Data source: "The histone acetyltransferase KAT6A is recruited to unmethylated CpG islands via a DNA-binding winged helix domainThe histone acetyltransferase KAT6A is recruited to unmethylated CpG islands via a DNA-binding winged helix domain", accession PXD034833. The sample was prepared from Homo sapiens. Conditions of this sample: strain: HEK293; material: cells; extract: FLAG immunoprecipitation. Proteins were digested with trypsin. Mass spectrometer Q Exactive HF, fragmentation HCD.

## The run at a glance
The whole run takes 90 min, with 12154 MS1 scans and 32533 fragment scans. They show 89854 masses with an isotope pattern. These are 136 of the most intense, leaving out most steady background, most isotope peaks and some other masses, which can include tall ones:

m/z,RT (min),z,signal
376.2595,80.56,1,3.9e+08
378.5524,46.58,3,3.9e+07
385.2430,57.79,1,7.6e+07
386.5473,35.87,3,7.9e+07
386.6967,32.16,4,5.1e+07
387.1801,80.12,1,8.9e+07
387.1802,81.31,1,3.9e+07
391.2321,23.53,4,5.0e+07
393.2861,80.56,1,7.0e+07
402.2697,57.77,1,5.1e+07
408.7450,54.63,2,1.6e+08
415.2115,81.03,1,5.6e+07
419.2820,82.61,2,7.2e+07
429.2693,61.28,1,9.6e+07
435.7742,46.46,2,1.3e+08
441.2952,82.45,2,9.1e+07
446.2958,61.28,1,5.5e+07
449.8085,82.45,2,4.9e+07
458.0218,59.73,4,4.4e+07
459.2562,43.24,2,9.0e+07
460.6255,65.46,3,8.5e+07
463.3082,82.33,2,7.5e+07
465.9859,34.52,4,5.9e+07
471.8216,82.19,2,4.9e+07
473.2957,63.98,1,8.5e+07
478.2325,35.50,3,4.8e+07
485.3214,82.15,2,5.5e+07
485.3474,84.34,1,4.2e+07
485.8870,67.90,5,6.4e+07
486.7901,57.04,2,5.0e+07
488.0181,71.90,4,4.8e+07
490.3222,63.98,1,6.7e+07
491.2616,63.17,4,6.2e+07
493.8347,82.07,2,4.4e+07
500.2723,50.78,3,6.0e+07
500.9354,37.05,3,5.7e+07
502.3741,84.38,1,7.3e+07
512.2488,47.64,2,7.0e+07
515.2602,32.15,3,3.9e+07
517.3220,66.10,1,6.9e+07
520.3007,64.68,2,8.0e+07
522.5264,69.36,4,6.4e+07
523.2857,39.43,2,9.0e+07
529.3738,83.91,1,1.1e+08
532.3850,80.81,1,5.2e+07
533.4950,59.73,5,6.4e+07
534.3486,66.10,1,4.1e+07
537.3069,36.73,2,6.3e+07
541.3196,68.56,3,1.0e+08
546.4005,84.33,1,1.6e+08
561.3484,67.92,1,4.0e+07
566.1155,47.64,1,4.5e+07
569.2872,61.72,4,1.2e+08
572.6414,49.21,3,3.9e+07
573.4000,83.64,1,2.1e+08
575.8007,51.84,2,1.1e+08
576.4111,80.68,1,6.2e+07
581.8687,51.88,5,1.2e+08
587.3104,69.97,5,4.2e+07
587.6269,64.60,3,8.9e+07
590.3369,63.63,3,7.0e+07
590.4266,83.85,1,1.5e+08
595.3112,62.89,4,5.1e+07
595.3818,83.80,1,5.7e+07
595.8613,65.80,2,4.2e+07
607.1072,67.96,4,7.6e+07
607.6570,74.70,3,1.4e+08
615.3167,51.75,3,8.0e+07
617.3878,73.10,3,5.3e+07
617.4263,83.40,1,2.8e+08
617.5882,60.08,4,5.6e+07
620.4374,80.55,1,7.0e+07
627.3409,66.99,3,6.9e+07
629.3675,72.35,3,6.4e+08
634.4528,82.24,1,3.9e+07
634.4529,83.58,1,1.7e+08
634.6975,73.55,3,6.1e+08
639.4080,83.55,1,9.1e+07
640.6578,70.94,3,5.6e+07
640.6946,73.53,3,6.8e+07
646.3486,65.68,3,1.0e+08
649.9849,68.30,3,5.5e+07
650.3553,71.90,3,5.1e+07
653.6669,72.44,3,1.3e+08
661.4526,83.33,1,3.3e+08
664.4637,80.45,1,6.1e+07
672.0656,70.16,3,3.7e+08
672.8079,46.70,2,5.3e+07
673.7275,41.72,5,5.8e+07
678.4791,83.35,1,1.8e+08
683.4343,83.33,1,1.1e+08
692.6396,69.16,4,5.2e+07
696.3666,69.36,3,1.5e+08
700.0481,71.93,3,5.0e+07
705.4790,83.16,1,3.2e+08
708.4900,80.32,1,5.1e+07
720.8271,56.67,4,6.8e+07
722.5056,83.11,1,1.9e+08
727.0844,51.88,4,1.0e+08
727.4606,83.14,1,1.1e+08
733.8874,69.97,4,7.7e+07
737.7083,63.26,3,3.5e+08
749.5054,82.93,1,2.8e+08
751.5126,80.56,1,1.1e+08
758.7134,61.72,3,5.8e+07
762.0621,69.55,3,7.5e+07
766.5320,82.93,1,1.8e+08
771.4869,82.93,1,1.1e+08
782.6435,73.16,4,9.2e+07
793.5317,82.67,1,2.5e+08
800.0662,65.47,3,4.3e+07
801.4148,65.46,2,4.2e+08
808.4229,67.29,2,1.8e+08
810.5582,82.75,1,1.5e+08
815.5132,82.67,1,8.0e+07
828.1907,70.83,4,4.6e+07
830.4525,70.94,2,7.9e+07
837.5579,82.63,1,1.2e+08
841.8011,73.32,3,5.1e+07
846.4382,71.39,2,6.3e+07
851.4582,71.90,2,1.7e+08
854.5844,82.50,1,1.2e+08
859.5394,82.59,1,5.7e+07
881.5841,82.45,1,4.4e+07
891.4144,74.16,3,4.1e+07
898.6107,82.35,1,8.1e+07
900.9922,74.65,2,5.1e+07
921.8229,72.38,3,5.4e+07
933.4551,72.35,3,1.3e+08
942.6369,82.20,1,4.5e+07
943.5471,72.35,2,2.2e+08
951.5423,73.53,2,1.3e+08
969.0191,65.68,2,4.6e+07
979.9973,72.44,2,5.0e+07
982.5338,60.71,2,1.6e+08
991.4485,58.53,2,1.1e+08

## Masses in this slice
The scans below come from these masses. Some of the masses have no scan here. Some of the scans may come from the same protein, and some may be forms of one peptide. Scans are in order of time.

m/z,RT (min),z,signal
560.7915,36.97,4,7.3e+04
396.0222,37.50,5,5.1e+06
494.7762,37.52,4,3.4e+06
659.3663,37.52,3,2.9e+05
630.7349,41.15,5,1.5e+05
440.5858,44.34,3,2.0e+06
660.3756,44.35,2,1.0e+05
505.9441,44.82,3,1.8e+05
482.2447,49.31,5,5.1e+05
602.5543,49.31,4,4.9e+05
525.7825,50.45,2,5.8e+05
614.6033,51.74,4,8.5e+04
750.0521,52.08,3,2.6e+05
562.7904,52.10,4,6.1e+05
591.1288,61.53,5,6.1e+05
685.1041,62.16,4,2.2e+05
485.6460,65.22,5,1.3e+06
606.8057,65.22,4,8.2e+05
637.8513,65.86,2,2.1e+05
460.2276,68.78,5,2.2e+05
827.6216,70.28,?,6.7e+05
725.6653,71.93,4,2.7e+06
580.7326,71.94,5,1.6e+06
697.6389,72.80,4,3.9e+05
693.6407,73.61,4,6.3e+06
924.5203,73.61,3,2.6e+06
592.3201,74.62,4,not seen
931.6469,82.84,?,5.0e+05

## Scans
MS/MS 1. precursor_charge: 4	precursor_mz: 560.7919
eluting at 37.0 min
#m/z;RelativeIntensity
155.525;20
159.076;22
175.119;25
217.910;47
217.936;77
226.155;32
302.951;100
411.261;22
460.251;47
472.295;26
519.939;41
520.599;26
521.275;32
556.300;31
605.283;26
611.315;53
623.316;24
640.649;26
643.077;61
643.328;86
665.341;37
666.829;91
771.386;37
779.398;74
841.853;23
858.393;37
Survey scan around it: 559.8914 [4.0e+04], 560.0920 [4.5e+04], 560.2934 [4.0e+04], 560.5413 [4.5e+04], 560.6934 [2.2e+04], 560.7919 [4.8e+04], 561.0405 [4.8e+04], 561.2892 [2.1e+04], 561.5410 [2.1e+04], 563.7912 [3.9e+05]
Plausible peptides:
- SALHSSVPKSTNDRDATPLSR picked at isotope +1 | 0.90
Source protein: Nucleosome-remodeling factor subunit BPTF (BPTF, Q12830)
Peak labels: {"y1+": 175.12, "y4+": 472.30, "y11++": 623.32, "y12++": 666.83, "y14+++": 519.94, "b2+": 159.08, "b8+": 779.40, "y5-NH3+": 556.30}

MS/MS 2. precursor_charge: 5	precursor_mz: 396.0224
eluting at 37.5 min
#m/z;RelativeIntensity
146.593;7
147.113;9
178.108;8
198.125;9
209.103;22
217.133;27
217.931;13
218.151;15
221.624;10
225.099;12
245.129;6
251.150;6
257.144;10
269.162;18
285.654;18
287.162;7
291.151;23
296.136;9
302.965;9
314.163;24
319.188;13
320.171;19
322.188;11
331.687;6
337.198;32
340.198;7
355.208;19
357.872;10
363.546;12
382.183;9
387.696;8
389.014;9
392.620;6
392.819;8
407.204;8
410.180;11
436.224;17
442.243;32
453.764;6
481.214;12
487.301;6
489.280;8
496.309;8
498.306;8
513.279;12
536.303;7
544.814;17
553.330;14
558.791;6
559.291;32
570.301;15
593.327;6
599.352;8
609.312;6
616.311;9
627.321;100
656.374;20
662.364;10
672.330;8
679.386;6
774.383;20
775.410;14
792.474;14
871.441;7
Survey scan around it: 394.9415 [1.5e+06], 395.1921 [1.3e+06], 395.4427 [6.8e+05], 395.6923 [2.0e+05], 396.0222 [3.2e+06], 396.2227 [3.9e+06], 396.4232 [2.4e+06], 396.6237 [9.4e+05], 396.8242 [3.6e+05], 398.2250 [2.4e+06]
Plausible peptides:
- KAHLGTALKANPFGGASHAK | 0.99
Source protein: Small ribosomal subunit protein uS12 (RPS23, P62266)
Peak labels: {"y1+": 147.11, "y2+": 218.15, "y3+": 355.21, "y3++": 178.11, "y4+": 442.24, "y4++": 221.62, "y5+": 513.28, "y5++": 257.14, "y6+": 570.30, "y6++": 285.65, "y7+": 627.32, "y7++": 314.16, "y8+": 774.38, "y8++": 387.70, "y9+": 871.44, "y9++": 436.22, "y9+++": 291.15, "b3+": 337.20, "b7+": 679.39, "b7++": 340.20, "b8+": 792.47, "b10++": 496.31, "b11++": 553.33, "y7-H2O+": 609.31, "b3-H2O+": 319.19, "b3-NH3+": 320.17, "b4-NH3++": 217.13, "b7-NH3+": 662.36, "b7-NH3++": 331.69, "b10-H2O++": 487.30, "b11-NH3++": 544.81, "precursor-NH3^5": 392.62, "int AH": 209.10, "int SH": 225.10, "int PF": 245.13, "int HL": 251.15, "int ASH": 296.14, "int AHL": 322.19, "precursor-NH3^5 isotope": 392.82}

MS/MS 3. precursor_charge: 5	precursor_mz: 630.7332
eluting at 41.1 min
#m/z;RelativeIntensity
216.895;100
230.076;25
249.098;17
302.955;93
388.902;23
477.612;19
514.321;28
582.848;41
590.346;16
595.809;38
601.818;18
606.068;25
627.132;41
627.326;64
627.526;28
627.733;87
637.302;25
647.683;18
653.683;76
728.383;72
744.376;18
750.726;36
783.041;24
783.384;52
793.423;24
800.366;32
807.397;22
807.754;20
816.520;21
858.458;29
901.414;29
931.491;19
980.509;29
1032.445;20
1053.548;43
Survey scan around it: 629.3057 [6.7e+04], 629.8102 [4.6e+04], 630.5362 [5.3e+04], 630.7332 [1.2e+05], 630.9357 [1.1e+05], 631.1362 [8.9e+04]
Plausible peptides:
- VRGVAMNPVEHPFGGGN(+0.98)HQHIGKPSTIRR | 0.50
- VRGVAMNPVEHPFGGGNHQ(+0.98)HIGKPSTIRR | 0.25
- VRGVAMNPVEHPFGGGNHQHIGKPSTIRR picked at isotope +1 | 0.05
Source protein: Large ribosomal subunit protein uL2 (RPL8, P62917)
Peak labels for the leading candidate: {"y9++": 514.32, "y10++": 582.85, "y10+++": 388.90, "y16++": 858.46, "y18++": 980.51, "b7+": 728.38, "b10+": 1053.55, "b11++": 595.81, "b23+++": 807.75, "precursor-H2O^5": 627.13, "precursor-NH3^5": 627.33, "int GGN(+0.98)": 230.08, "precursor-NH3^5 isotope": 627.53}

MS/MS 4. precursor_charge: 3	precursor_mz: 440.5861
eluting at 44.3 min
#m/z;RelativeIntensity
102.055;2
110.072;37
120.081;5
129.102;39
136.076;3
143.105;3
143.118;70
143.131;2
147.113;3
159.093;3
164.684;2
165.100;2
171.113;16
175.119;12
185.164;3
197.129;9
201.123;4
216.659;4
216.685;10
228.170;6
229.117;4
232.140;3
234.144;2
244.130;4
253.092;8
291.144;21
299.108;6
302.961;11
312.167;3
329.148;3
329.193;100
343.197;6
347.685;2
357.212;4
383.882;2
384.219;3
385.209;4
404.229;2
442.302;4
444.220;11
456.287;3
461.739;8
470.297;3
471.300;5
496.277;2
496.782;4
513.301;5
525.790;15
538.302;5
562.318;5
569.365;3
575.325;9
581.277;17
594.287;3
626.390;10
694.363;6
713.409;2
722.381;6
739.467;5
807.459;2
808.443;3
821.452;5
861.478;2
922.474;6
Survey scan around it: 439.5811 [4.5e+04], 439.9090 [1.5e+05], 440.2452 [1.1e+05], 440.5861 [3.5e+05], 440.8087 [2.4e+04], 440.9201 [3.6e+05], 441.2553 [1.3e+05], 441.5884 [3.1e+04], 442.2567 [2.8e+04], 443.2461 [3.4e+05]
Plausible peptides:
- GIVKDIIHDPGR | 0.99
Source protein: Large ribosomal subunit protein uL2 (RPL8, P62917)
Peak labels: {"y1+": 175.12, "y2+": 232.14, "y3+": 329.19, "y3++": 165.10, "y4+": 444.22, "y5+": 581.28, "y5++": 291.14, "y6+": 694.36, "y6++": 347.69, "y7+": 807.46, "y7++": 404.23, "y8+": 922.47, "y8++": 461.74, "y9++": 525.79, "y10++": 575.33, "y10+++": 383.88, "b2+": 171.11, "b5+": 513.30, "b6+": 626.39, "b7+": 739.47, "b9++": 496.28, "y3-NH3+": 312.17, "a2+": 143.12, "int DI-CO": 201.12, "int VK": 228.17, "int DI": 229.12, "int KD": 244.13, "int HD": 253.09, "int VKD": 343.20, "int KDI": 357.21, "int KDII": 470.30, "Imm-H": 110.07, "y10+++ isotope": 384.22}

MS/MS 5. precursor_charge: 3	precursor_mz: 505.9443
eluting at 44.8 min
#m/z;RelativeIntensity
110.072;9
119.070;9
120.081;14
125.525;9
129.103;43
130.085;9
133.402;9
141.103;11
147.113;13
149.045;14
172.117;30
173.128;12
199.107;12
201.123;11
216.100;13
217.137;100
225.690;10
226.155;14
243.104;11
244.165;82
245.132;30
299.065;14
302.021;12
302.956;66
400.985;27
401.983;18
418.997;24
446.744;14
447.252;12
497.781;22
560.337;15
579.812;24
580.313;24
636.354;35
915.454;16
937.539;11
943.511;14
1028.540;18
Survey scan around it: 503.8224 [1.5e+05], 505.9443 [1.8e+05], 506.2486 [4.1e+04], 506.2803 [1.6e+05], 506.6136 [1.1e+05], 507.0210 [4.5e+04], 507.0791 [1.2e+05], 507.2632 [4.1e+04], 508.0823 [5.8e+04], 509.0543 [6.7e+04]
Plausible peptides:
- MLLSQNESQKIPK | 0.90
Source protein: UPF0711 protein C18orf21 (C18orf21, Q32NC0)
Peak labels: {"y1+": 147.11, "y2+": 244.17, "y8+": 943.51, "y10++": 579.81, "y11++": 636.35, "b2+": 245.13, "y1-H2O+": 129.10, "y1-NH3+": 130.09, "y2-H2O+": 226.16, "a2+": 217.14, "y10++ isotope": 580.31}

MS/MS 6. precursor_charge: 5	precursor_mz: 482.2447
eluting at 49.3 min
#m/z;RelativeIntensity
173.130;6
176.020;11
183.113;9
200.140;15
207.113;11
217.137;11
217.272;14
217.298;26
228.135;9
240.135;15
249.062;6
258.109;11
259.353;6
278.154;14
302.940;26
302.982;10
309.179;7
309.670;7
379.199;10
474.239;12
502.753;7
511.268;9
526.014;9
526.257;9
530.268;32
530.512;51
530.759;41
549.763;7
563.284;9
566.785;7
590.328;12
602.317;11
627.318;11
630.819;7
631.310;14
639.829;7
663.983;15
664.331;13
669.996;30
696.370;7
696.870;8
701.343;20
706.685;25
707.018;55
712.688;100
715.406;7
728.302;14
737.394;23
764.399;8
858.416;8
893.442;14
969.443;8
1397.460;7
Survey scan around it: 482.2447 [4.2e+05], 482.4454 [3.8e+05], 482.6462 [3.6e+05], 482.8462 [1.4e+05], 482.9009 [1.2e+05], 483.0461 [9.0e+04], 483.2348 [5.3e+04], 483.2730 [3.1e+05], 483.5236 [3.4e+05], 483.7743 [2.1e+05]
Plausible peptides:
- TGIQEMREALQEKEEQKTMK | 0.90
Source protein: Splicing factor 3B subunit 2 (SF3B2, Q13435)
Peak labels: {"y2+": 278.15, "y3+": 379.20, "y6+": 764.40, "y7+": 893.44, "y8++": 511.27, "y10++": 639.83, "y11++": 696.37, "y16+++": 670.00, "y17+++": 712.69, "y5-H2O++": 309.18, "y5-NH3++": 309.67, "y8-NH3++": 502.75, "y9-H2O++": 566.79, "y10-H2O++": 630.82, "y10-NH3++": 631.31, "y11++ isotope": 696.87}

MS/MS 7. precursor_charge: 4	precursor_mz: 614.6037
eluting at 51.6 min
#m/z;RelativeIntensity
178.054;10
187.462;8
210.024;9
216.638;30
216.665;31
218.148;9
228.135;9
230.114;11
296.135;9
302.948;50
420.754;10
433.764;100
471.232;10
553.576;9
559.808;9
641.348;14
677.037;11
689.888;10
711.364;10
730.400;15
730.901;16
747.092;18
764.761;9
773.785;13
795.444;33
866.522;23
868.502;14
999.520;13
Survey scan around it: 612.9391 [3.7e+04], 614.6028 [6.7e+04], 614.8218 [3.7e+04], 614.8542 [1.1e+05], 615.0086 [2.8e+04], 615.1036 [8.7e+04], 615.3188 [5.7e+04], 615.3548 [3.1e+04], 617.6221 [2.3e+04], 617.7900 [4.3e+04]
Plausible peptides:
- HGYIKGIVKDIIHDPGRGAPLAK | 0.90
Source protein: Large ribosomal subunit protein uL2 (RPL8, P62917)
Peak labels: {"y2+": 218.15, "y9+": 866.52, "y9++": 433.76, "y11++": 559.81, "y14++": 730.40, "b4+": 471.23, "b8+": 868.50, "b14++": 795.44, "y14++ isotope": 730.90}

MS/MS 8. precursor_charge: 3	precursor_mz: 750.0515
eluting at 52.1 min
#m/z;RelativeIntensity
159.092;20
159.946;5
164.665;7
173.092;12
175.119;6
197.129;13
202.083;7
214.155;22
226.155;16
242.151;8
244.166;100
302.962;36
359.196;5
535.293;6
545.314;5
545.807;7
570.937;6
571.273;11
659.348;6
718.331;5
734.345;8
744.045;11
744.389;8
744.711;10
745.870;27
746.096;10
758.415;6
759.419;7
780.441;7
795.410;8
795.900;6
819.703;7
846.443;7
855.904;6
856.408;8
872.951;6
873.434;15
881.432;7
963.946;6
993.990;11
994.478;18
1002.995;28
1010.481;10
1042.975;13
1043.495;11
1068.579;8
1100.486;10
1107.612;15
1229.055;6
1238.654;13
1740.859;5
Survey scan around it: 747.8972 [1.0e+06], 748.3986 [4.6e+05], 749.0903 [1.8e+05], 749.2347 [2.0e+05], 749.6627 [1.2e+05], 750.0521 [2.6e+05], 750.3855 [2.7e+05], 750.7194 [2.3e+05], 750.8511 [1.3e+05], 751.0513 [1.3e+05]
Plausible peptides:
- QLVARPDVVEMHDVTAQDPK | 0.90
Source protein: Splicing factor 3B subunit 2 (SF3B2, Q13435)
Peak labels: {"y2+": 244.17, "y3+": 359.20, "y6+": 659.35, "y7+": 758.42, "y8+": 873.43, "y9+": 1010.48, "y10++": 571.27, "b2+": 242.15, "b7+": 780.44, "b10+": 1107.61, "b11+": 1238.65, "b13++": 745.87, "b14++": 795.41, "b18++": 1003.00, "y2-H2O+": 226.16, "y8-NH3+": 856.41, "b10-H2O++": 545.31, "b10-NH3++": 545.81, "b16-NH3++": 872.95, "b18-H2O++": 993.99, "b18-NH3++": 994.48, "a2+": 214.16, "precursor-H2O+++": 744.05, "precursor-NH3+++": 744.39, "int TA": 173.09}

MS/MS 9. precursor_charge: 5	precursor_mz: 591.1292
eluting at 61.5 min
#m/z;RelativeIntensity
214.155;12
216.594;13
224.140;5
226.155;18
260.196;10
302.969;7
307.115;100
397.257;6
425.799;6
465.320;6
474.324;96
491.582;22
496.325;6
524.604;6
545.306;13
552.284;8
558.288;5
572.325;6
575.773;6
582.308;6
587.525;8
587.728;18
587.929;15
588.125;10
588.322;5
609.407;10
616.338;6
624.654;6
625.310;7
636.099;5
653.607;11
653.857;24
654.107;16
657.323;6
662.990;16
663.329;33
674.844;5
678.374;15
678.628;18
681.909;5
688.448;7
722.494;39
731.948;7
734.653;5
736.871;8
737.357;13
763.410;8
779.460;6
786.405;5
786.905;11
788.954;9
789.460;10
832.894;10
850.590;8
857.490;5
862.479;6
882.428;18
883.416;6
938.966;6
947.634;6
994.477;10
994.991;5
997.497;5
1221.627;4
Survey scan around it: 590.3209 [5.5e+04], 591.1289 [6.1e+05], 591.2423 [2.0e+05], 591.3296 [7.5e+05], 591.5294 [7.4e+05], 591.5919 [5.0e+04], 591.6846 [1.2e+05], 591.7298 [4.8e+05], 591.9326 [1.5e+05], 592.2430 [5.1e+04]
Plausible peptides:
- QLVARPDVVEMHDVTAQDPKLLVHLK | 0.90
Source protein: Splicing factor 3B subunit 2 (SF3B2, Q13435)
Peak labels: {"y2+": 260.20, "y3+": 397.26, "y4+": 496.33, "y5+": 609.41, "y6+": 722.49, "y7+": 850.59, "y7++": 425.80, "y8+": 947.63, "y8++": 474.32, "y12++": 681.91, "y14++": 788.95, "y15++": 857.49, "b2-H2O+": 224.14, "b7-NH3+": 763.41, "b8-NH3+": 862.48, "b10-H2O++": 545.31, "b11-NH3+": 1221.63, "b13-H2O++": 736.87, "b13-NH3++": 737.36, "b14-H2O++": 786.41, "b14-NH3++": 786.91, "b18-NH3++": 994.48, "a2+": 214.16, "precursor-H2O^5": 587.53, "precursor-NH3^5": 587.73, "int PK": 226.16, "int PKLLVH": 688.45, "precursor-NH3^5 isotope": 587.93, "precursor-NH3^5 2nd isotope": 588.13, "precursor-NH3^5 3rd isotope": 588.32, "y14++ isotope": 789.46}

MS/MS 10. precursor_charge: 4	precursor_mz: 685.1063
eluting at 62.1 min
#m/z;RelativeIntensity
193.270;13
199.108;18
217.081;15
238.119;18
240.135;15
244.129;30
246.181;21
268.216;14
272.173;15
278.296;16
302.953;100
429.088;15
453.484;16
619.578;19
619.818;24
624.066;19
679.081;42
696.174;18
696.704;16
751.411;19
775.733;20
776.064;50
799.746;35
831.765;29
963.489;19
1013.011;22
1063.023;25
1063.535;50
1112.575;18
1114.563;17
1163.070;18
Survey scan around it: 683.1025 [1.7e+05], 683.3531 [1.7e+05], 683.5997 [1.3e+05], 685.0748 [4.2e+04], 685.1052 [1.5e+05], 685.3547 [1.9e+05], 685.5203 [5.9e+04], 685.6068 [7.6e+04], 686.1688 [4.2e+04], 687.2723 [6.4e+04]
Plausible peptides:
- VGSPATVTFQQNKNFHQTFATWVK picked at isotope +1 | 0.80
Source protein: Nucleosome-remodeling factor subunit BPTF (BPTF, Q12830), if the peptide is right
Peak labels: {"y2+": 246.18, "y6+": 751.41, "y17++": 1063.02, "y18++": 1112.58, "y19++": 1163.07, "y19+++": 775.73, "y21+++": 831.77, "b3+": 244.13, "y8-NH3+": 963.49, "y19+++ isotope": 776.06}

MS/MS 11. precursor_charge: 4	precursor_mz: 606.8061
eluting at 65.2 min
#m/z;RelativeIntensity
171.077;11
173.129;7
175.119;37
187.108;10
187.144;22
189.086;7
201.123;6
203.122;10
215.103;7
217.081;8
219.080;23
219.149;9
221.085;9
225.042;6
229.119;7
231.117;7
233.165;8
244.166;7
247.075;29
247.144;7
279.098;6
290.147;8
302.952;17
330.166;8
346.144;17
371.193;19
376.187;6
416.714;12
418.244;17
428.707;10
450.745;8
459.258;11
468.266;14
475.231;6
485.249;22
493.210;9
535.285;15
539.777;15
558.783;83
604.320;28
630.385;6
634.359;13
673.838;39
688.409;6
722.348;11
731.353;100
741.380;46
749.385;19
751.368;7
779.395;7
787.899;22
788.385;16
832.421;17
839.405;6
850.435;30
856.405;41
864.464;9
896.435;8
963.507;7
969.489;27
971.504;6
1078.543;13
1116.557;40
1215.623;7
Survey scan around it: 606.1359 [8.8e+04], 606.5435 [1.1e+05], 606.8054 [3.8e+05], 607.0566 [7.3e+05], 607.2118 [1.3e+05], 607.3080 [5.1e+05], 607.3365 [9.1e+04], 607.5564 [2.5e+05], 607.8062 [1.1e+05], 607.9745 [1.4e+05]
Plausible peptides:
- KKYDVDTLDMVFLDHWKDR | 0.99
Source protein: Catechol O-methyltransferase (COMT, P21964)
Peak labels: {"y1+": 175.12, "y2+": 290.15, "y3+": 418.24, "y4+": 604.32, "y5+": 741.38, "y5++": 371.19, "y6+": 856.41, "y6++": 428.71, "y7+": 969.49, "y7++": 485.25, "y8+": 1116.56, "y8++": 558.78, "y9+": 1215.62, "y10++": 673.84, "y11++": 731.35, "y12++": 787.90, "b4+": 535.29, "b5+": 634.36, "b6+": 749.39, "b7+": 850.44, "b8+": 963.51, "b9+": 1078.54, "b9++": 539.78, "y11-H2O++": 722.35, "b7-H2O+": 832.42, "b7-H2O++": 416.71, "int DV-CO": 187.11, "int DT-CO": 189.09, "int LD-CO": 201.12, "int MV-CO": 203.12, "int DV": 215.10, "int DT": 217.08, "int DM-CO": 219.08, "int VF-CO": 219.15, "int LD": 229.12, "int MV": 231.12, "int DM": 247.08, "int VF": 247.14, "int YD": 279.10, "int DTL": 330.17, "int DMV": 346.14, "int FLD": 376.19, "int DMVF": 493.21}

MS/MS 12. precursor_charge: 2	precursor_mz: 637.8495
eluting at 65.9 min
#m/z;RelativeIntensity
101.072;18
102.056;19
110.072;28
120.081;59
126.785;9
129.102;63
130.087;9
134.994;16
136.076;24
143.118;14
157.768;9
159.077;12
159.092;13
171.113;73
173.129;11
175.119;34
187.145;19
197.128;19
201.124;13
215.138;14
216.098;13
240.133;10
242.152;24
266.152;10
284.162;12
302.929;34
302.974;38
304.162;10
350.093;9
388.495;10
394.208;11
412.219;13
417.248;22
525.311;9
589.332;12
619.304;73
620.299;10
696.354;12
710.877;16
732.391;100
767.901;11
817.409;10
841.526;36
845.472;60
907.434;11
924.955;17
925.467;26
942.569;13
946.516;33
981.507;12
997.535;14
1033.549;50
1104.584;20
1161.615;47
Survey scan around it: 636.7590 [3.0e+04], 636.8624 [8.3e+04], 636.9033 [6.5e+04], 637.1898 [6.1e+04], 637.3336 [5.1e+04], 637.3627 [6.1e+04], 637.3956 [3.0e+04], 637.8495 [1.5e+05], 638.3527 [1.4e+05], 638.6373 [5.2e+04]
Plausible peptides:
- IGASTLLSDIER | 0.99
Source protein: Deoxyribose-phosphate aldolase (DERA, Q9Y315)
Peak labels: {"y1+": 175.12, "y2+": 304.16, "y3+": 417.25, "y5+": 619.30, "y6+": 732.39, "y7+": 845.47, "y8+": 946.52, "y9+": 1033.55, "y10+": 1104.58, "y11+": 1161.62, "b2+": 171.11, "b3+": 242.15, "b5-H2O+": 412.22, "b6-H2O+": 525.31, "a2+": 143.12, "int AS": 159.08, "int LS-CO": 173.13, "int TL-CO": 187.15, "int TL-H2O": 197.13, "int LS": 201.12, "int TL": 215.14, "int GAS": 216.10, "Imm-E": 102.06}

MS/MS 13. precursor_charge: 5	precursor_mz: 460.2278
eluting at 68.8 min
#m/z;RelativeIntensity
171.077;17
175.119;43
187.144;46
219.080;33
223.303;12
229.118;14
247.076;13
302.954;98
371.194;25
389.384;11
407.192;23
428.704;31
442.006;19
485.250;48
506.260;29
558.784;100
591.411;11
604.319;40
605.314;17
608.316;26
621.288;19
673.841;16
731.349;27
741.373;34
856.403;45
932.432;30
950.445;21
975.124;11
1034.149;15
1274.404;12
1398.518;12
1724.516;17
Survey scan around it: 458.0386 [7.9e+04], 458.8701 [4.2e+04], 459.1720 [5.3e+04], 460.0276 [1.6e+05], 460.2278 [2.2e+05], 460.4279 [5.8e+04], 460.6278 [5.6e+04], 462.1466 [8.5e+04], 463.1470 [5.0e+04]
Plausible peptides:
- KYDVDTLDMVFLDHWKDR picked at isotope +1 | 0.99
Source protein: Catechol O-methyltransferase (COMT, P21964)
Peak labels: {"y1+": 175.12, "y4+": 604.32, "y5+": 741.37, "y5++": 371.19, "y6+": 856.40, "y6++": 428.70, "y7++": 485.25, "y8++": 558.78, "y9++": 608.32, "y10++": 673.84, "y11++": 731.35, "b3+": 407.19, "b4+": 506.26, "b5+": 621.29, "b8+": 950.45, "b8-H2O+": 932.43, "int DM-CO": 219.08, "int LD": 229.12, "int DM": 247.08}

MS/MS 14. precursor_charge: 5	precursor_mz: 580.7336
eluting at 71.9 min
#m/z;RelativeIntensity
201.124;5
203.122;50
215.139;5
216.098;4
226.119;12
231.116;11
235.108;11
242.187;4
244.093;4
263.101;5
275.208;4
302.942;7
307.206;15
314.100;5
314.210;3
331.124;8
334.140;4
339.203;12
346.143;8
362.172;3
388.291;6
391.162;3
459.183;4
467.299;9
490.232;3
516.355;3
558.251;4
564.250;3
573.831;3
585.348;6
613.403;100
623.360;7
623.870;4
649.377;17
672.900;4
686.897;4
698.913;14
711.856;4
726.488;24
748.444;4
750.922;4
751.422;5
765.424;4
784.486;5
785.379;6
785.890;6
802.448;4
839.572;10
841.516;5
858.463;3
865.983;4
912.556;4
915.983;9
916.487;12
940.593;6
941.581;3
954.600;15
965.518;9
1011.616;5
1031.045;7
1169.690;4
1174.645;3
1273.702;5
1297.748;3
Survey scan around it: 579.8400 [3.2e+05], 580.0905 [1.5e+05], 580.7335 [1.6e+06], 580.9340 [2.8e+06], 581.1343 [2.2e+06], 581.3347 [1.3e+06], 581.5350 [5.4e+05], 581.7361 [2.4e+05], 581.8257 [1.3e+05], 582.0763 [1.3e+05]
Plausible peptides:
- MVDFAGVKDKVTLVVGASQDIIPQLKK | 0.99
Source protein: Catechol O-methyltransferase (COMT, P21964)
Peak labels: {"y2+": 275.21, "y3+": 388.29, "y4+": 516.36, "y5+": 613.40, "y5++": 307.21, "y6+": 726.49, "y7+": 839.57, "y8+": 954.60, "y10+": 1169.69, "y10++": 585.35, "y12+": 1297.75, "y12++": 649.38, "y13++": 698.91, "y14++": 748.44, "b2+": 231.12, "b3+": 346.14, "b5+": 564.25, "b17++": 865.98, "b20++": 1031.05, "a2+": 203.12, "int VT": 201.12, "int TL": 215.14, "int SQ": 216.10, "int PQ": 226.12, "int DF-CO": 235.11, "int LK": 242.19, "int QD": 244.09, "int DF": 263.10, "int VTL": 314.21, "int SQD": 331.12, "int DFA": 334.14, "int IPQ": 339.20, "int VDF": 362.17, "int DFAG": 391.16, "int PQLK": 467.30}

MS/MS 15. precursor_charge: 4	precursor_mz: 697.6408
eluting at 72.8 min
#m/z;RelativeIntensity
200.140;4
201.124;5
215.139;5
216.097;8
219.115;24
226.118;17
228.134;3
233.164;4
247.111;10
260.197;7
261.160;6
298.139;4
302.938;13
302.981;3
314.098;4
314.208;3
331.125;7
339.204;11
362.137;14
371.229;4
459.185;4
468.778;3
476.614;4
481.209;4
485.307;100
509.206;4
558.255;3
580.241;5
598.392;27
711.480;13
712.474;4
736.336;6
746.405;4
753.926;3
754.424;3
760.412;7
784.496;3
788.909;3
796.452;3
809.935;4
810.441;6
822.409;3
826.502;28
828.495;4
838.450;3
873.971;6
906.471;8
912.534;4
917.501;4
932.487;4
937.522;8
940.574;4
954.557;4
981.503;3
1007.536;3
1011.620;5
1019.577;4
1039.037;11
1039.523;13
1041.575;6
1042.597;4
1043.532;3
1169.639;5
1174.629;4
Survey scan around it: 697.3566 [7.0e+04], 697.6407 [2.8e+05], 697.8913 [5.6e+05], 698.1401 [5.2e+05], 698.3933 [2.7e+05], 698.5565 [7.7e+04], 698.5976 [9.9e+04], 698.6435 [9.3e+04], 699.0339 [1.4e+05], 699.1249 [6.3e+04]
Plausible peptides:
- M(+15.99)VDFAGVKDKVTLVVGASQDIIPQLK | 0.99
Source protein: Catechol O-methyltransferase (COMT, P21964)
Peak labels: {"y2+": 260.20, "y4+": 485.31, "y5+": 598.39, "y6+": 711.48, "y7+": 826.50, "y8+": 954.56, "y9+": 1041.58, "y11+": 1169.64, "b2+": 247.11, "b3+": 362.14, "b4+": 509.21, "b5+": 580.24, "b7+": 736.34, "b14++": 760.41, "b15++": 809.94, "b16++": 838.45, "b17++": 873.97, "b18++": 917.50, "b19++": 981.50, "b20++": 1039.04, "y3-NH3+": 371.23, "y8-NH3+": 937.52, "y8-H2O++": 468.78, "b3-CH4SO+": 298.14, "a2+": 219.12, "a4+": 481.21, "int VT": 201.12, "int TL": 215.14, "int SQ": 216.10, "int PQ": 226.12, "int AGV": 228.13, "int VTL": 314.21, "int SQD": 331.13, "int IPQ": 339.20, "b15++ isotope": 810.44}

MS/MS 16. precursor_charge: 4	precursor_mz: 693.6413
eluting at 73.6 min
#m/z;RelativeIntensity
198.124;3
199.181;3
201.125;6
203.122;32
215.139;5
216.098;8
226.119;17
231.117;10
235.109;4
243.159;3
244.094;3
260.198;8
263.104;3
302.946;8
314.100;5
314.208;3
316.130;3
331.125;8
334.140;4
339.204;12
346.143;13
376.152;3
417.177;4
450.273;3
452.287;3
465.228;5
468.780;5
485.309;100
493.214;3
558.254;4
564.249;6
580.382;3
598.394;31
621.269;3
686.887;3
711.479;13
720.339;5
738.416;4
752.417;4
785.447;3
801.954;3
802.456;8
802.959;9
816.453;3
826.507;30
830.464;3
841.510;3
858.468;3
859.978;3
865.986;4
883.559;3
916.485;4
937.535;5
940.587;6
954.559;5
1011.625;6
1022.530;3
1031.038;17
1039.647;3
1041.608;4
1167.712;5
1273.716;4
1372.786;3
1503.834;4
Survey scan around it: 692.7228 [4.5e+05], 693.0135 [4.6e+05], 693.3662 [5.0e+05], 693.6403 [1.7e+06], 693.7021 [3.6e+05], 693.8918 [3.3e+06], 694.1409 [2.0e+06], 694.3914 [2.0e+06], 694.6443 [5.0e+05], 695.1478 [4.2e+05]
Relative to scan 15, this peptide measures about 16.00 Da lighter. Recurring here: scan 15's y2+, y4+, y5+, y6+, y7+ and y8+. Moved by the same mass: that scan's b2+ to 231.12, b3+ to 346.14, b4+ to 493.21, b5+ to 564.25, b7+ to 720.34.
Plausible peptides:
- MVDFAGVKDKVTLVVGASQDIIPQLK | 0.99
Source protein: Catechol O-methyltransferase (COMT, P21964)
Peak labels: {"y2+": 260.20, "y4+": 485.31, "y4++": 243.16, "y5+": 598.39, "y6+": 711.48, "y7+": 826.51, "y8+": 954.56, "y9+": 1041.61, "b2+": 231.12, "b3+": 346.14, "b4+": 493.21, "b5+": 564.25, "b6+": 621.27, "b7+": 720.34, "b14+": 1503.83, "b14++": 752.42, "b15++": 801.95, "b16++": 830.46, "b17++": 865.99, "b20++": 1031.04, "y8-NH3+": 937.54, "y8-H2O++": 468.78, "b20-NH3++": 1022.53, "a2+": 203.12, "int PQ-CO": 198.12, "int VT": 201.13, "int TL": 215.14, "int SQ": 216.10, "int PQ": 226.12, "int DF-CO": 235.11, "int QD": 244.09, "int DF": 263.10, "int VTL": 314.21, "int SQD": 331.13, "int DFA": 334.14, "int IPQ": 339.20, "int IIPQ": 452.29}

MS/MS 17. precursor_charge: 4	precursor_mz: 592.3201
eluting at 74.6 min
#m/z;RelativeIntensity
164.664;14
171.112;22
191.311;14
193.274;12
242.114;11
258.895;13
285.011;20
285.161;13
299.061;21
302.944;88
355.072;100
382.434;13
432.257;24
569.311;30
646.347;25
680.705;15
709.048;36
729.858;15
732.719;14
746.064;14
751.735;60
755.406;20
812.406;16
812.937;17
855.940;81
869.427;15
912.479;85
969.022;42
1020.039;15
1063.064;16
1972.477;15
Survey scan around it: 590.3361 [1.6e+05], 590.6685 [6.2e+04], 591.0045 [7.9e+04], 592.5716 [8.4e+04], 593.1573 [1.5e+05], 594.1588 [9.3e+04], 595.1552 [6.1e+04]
Plausible peptides:
- IGASTLLSDIERQIYHHVTGR | 0.99
Source protein: Deoxyribose-phosphate aldolase (DERA, Q9Y315)
Peak labels: {"y4+": 432.26, "y5+": 569.31, "y5++": 285.16, "y7+": 869.43, "y13++": 812.41, "y14++": 855.94, "y15++": 912.48, "y16++": 969.02, "y16+++": 646.35, "y18++": 1063.06, "y18+++": 709.05, "y19+++": 732.72, "y20+++": 751.74, "b2+": 171.11}

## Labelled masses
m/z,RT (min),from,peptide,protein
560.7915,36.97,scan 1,SALHSSVPKSTNDRDATPLSR picked at isotope +1,BPTF
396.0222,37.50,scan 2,KAHLGTALKANPFGGASHAK,RPS23
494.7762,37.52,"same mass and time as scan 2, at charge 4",KAHLGTALKANPFGGASHAK,RPS23
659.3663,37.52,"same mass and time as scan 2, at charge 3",KAHLGTALKANPFGGASHAK,RPS23
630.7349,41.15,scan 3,VRGVAMNPVEHPFGGGN(+0.98)HQHIGKPSTIRR (modification uncertain),RPL8
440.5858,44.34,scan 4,GIVKDIIHDPGR,RPL8
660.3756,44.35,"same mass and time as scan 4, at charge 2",GIVKDIIHDPGR,RPL8
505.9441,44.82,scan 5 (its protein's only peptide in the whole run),MLLSQNESQKIPK,C18orf21 (rests on one peptide)
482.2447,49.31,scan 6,TGIQEMREALQEKEEQKTMK,SF3B2
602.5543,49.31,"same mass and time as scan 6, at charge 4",TGIQEMREALQEKEEQKTMK,SF3B2
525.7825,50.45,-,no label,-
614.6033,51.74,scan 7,HGYIKGIVKDIIHDPGRGAPLAK,RPL8
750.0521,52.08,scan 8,QLVARPDVVEMHDVTAQDPK,SF3B2
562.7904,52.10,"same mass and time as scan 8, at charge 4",QLVARPDVVEMHDVTAQDPK,SF3B2
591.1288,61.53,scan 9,QLVARPDVVEMHDVTAQDPKLLVHLK,SF3B2
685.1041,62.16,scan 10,VGSPATVTFQQNKNFHQTFATWVK picked at isotope +1 (uncertain),"BPTF, if the peptide is right"
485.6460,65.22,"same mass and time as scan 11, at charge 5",KKYDVDTLDMVFLDHWKDR,COMT
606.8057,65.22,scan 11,KKYDVDTLDMVFLDHWKDR,COMT
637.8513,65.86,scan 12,IGASTLLSDIER,DERA
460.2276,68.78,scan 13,KYDVDTLDMVFLDHWKDR picked at isotope +1,COMT
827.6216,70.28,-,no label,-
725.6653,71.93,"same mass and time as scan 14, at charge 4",MVDFAGVKDKVTLVVGASQDIIPQLKK,COMT
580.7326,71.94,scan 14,MVDFAGVKDKVTLVVGASQDIIPQLKK,COMT
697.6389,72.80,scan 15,M(+15.99)VDFAGVKDKVTLVVGASQDIIPQLK,COMT
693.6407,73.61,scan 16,MVDFAGVKDKVTLVVGASQDIIPQLK,COMT
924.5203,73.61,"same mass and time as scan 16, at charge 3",MVDFAGVKDKVTLVVGASQDIIPQLK,COMT
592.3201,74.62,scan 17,IGASTLLSDIERQIYHHVTGR,DERA
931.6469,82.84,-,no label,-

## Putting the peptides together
- Scans 3, 4 and 7: 3 peptides of Large ribosomal subunit protein uL2 (RPL8, P62917). These scans cover residues 38-60 and 199-227 of its 257 residues.
- Scans 6, 8 and 9: 3 peptides of Splicing factor 3B subunit 2 (SF3B2, Q13435). These scans cover residues 467-492 and 531-550 of its 895 residues.
- Scans 11, 13, 14, 15 and 16: 4 peptides of Catechol O-methyltransferase (COMT, P21964). These scans cover residues 152-196 of its 271 residues.
- Scans 12 and 17: 2 peptides of Deoxyribose-phosphate aldolase (DERA, Q9Y315). These scans cover residues 288-308 of its 318 residues.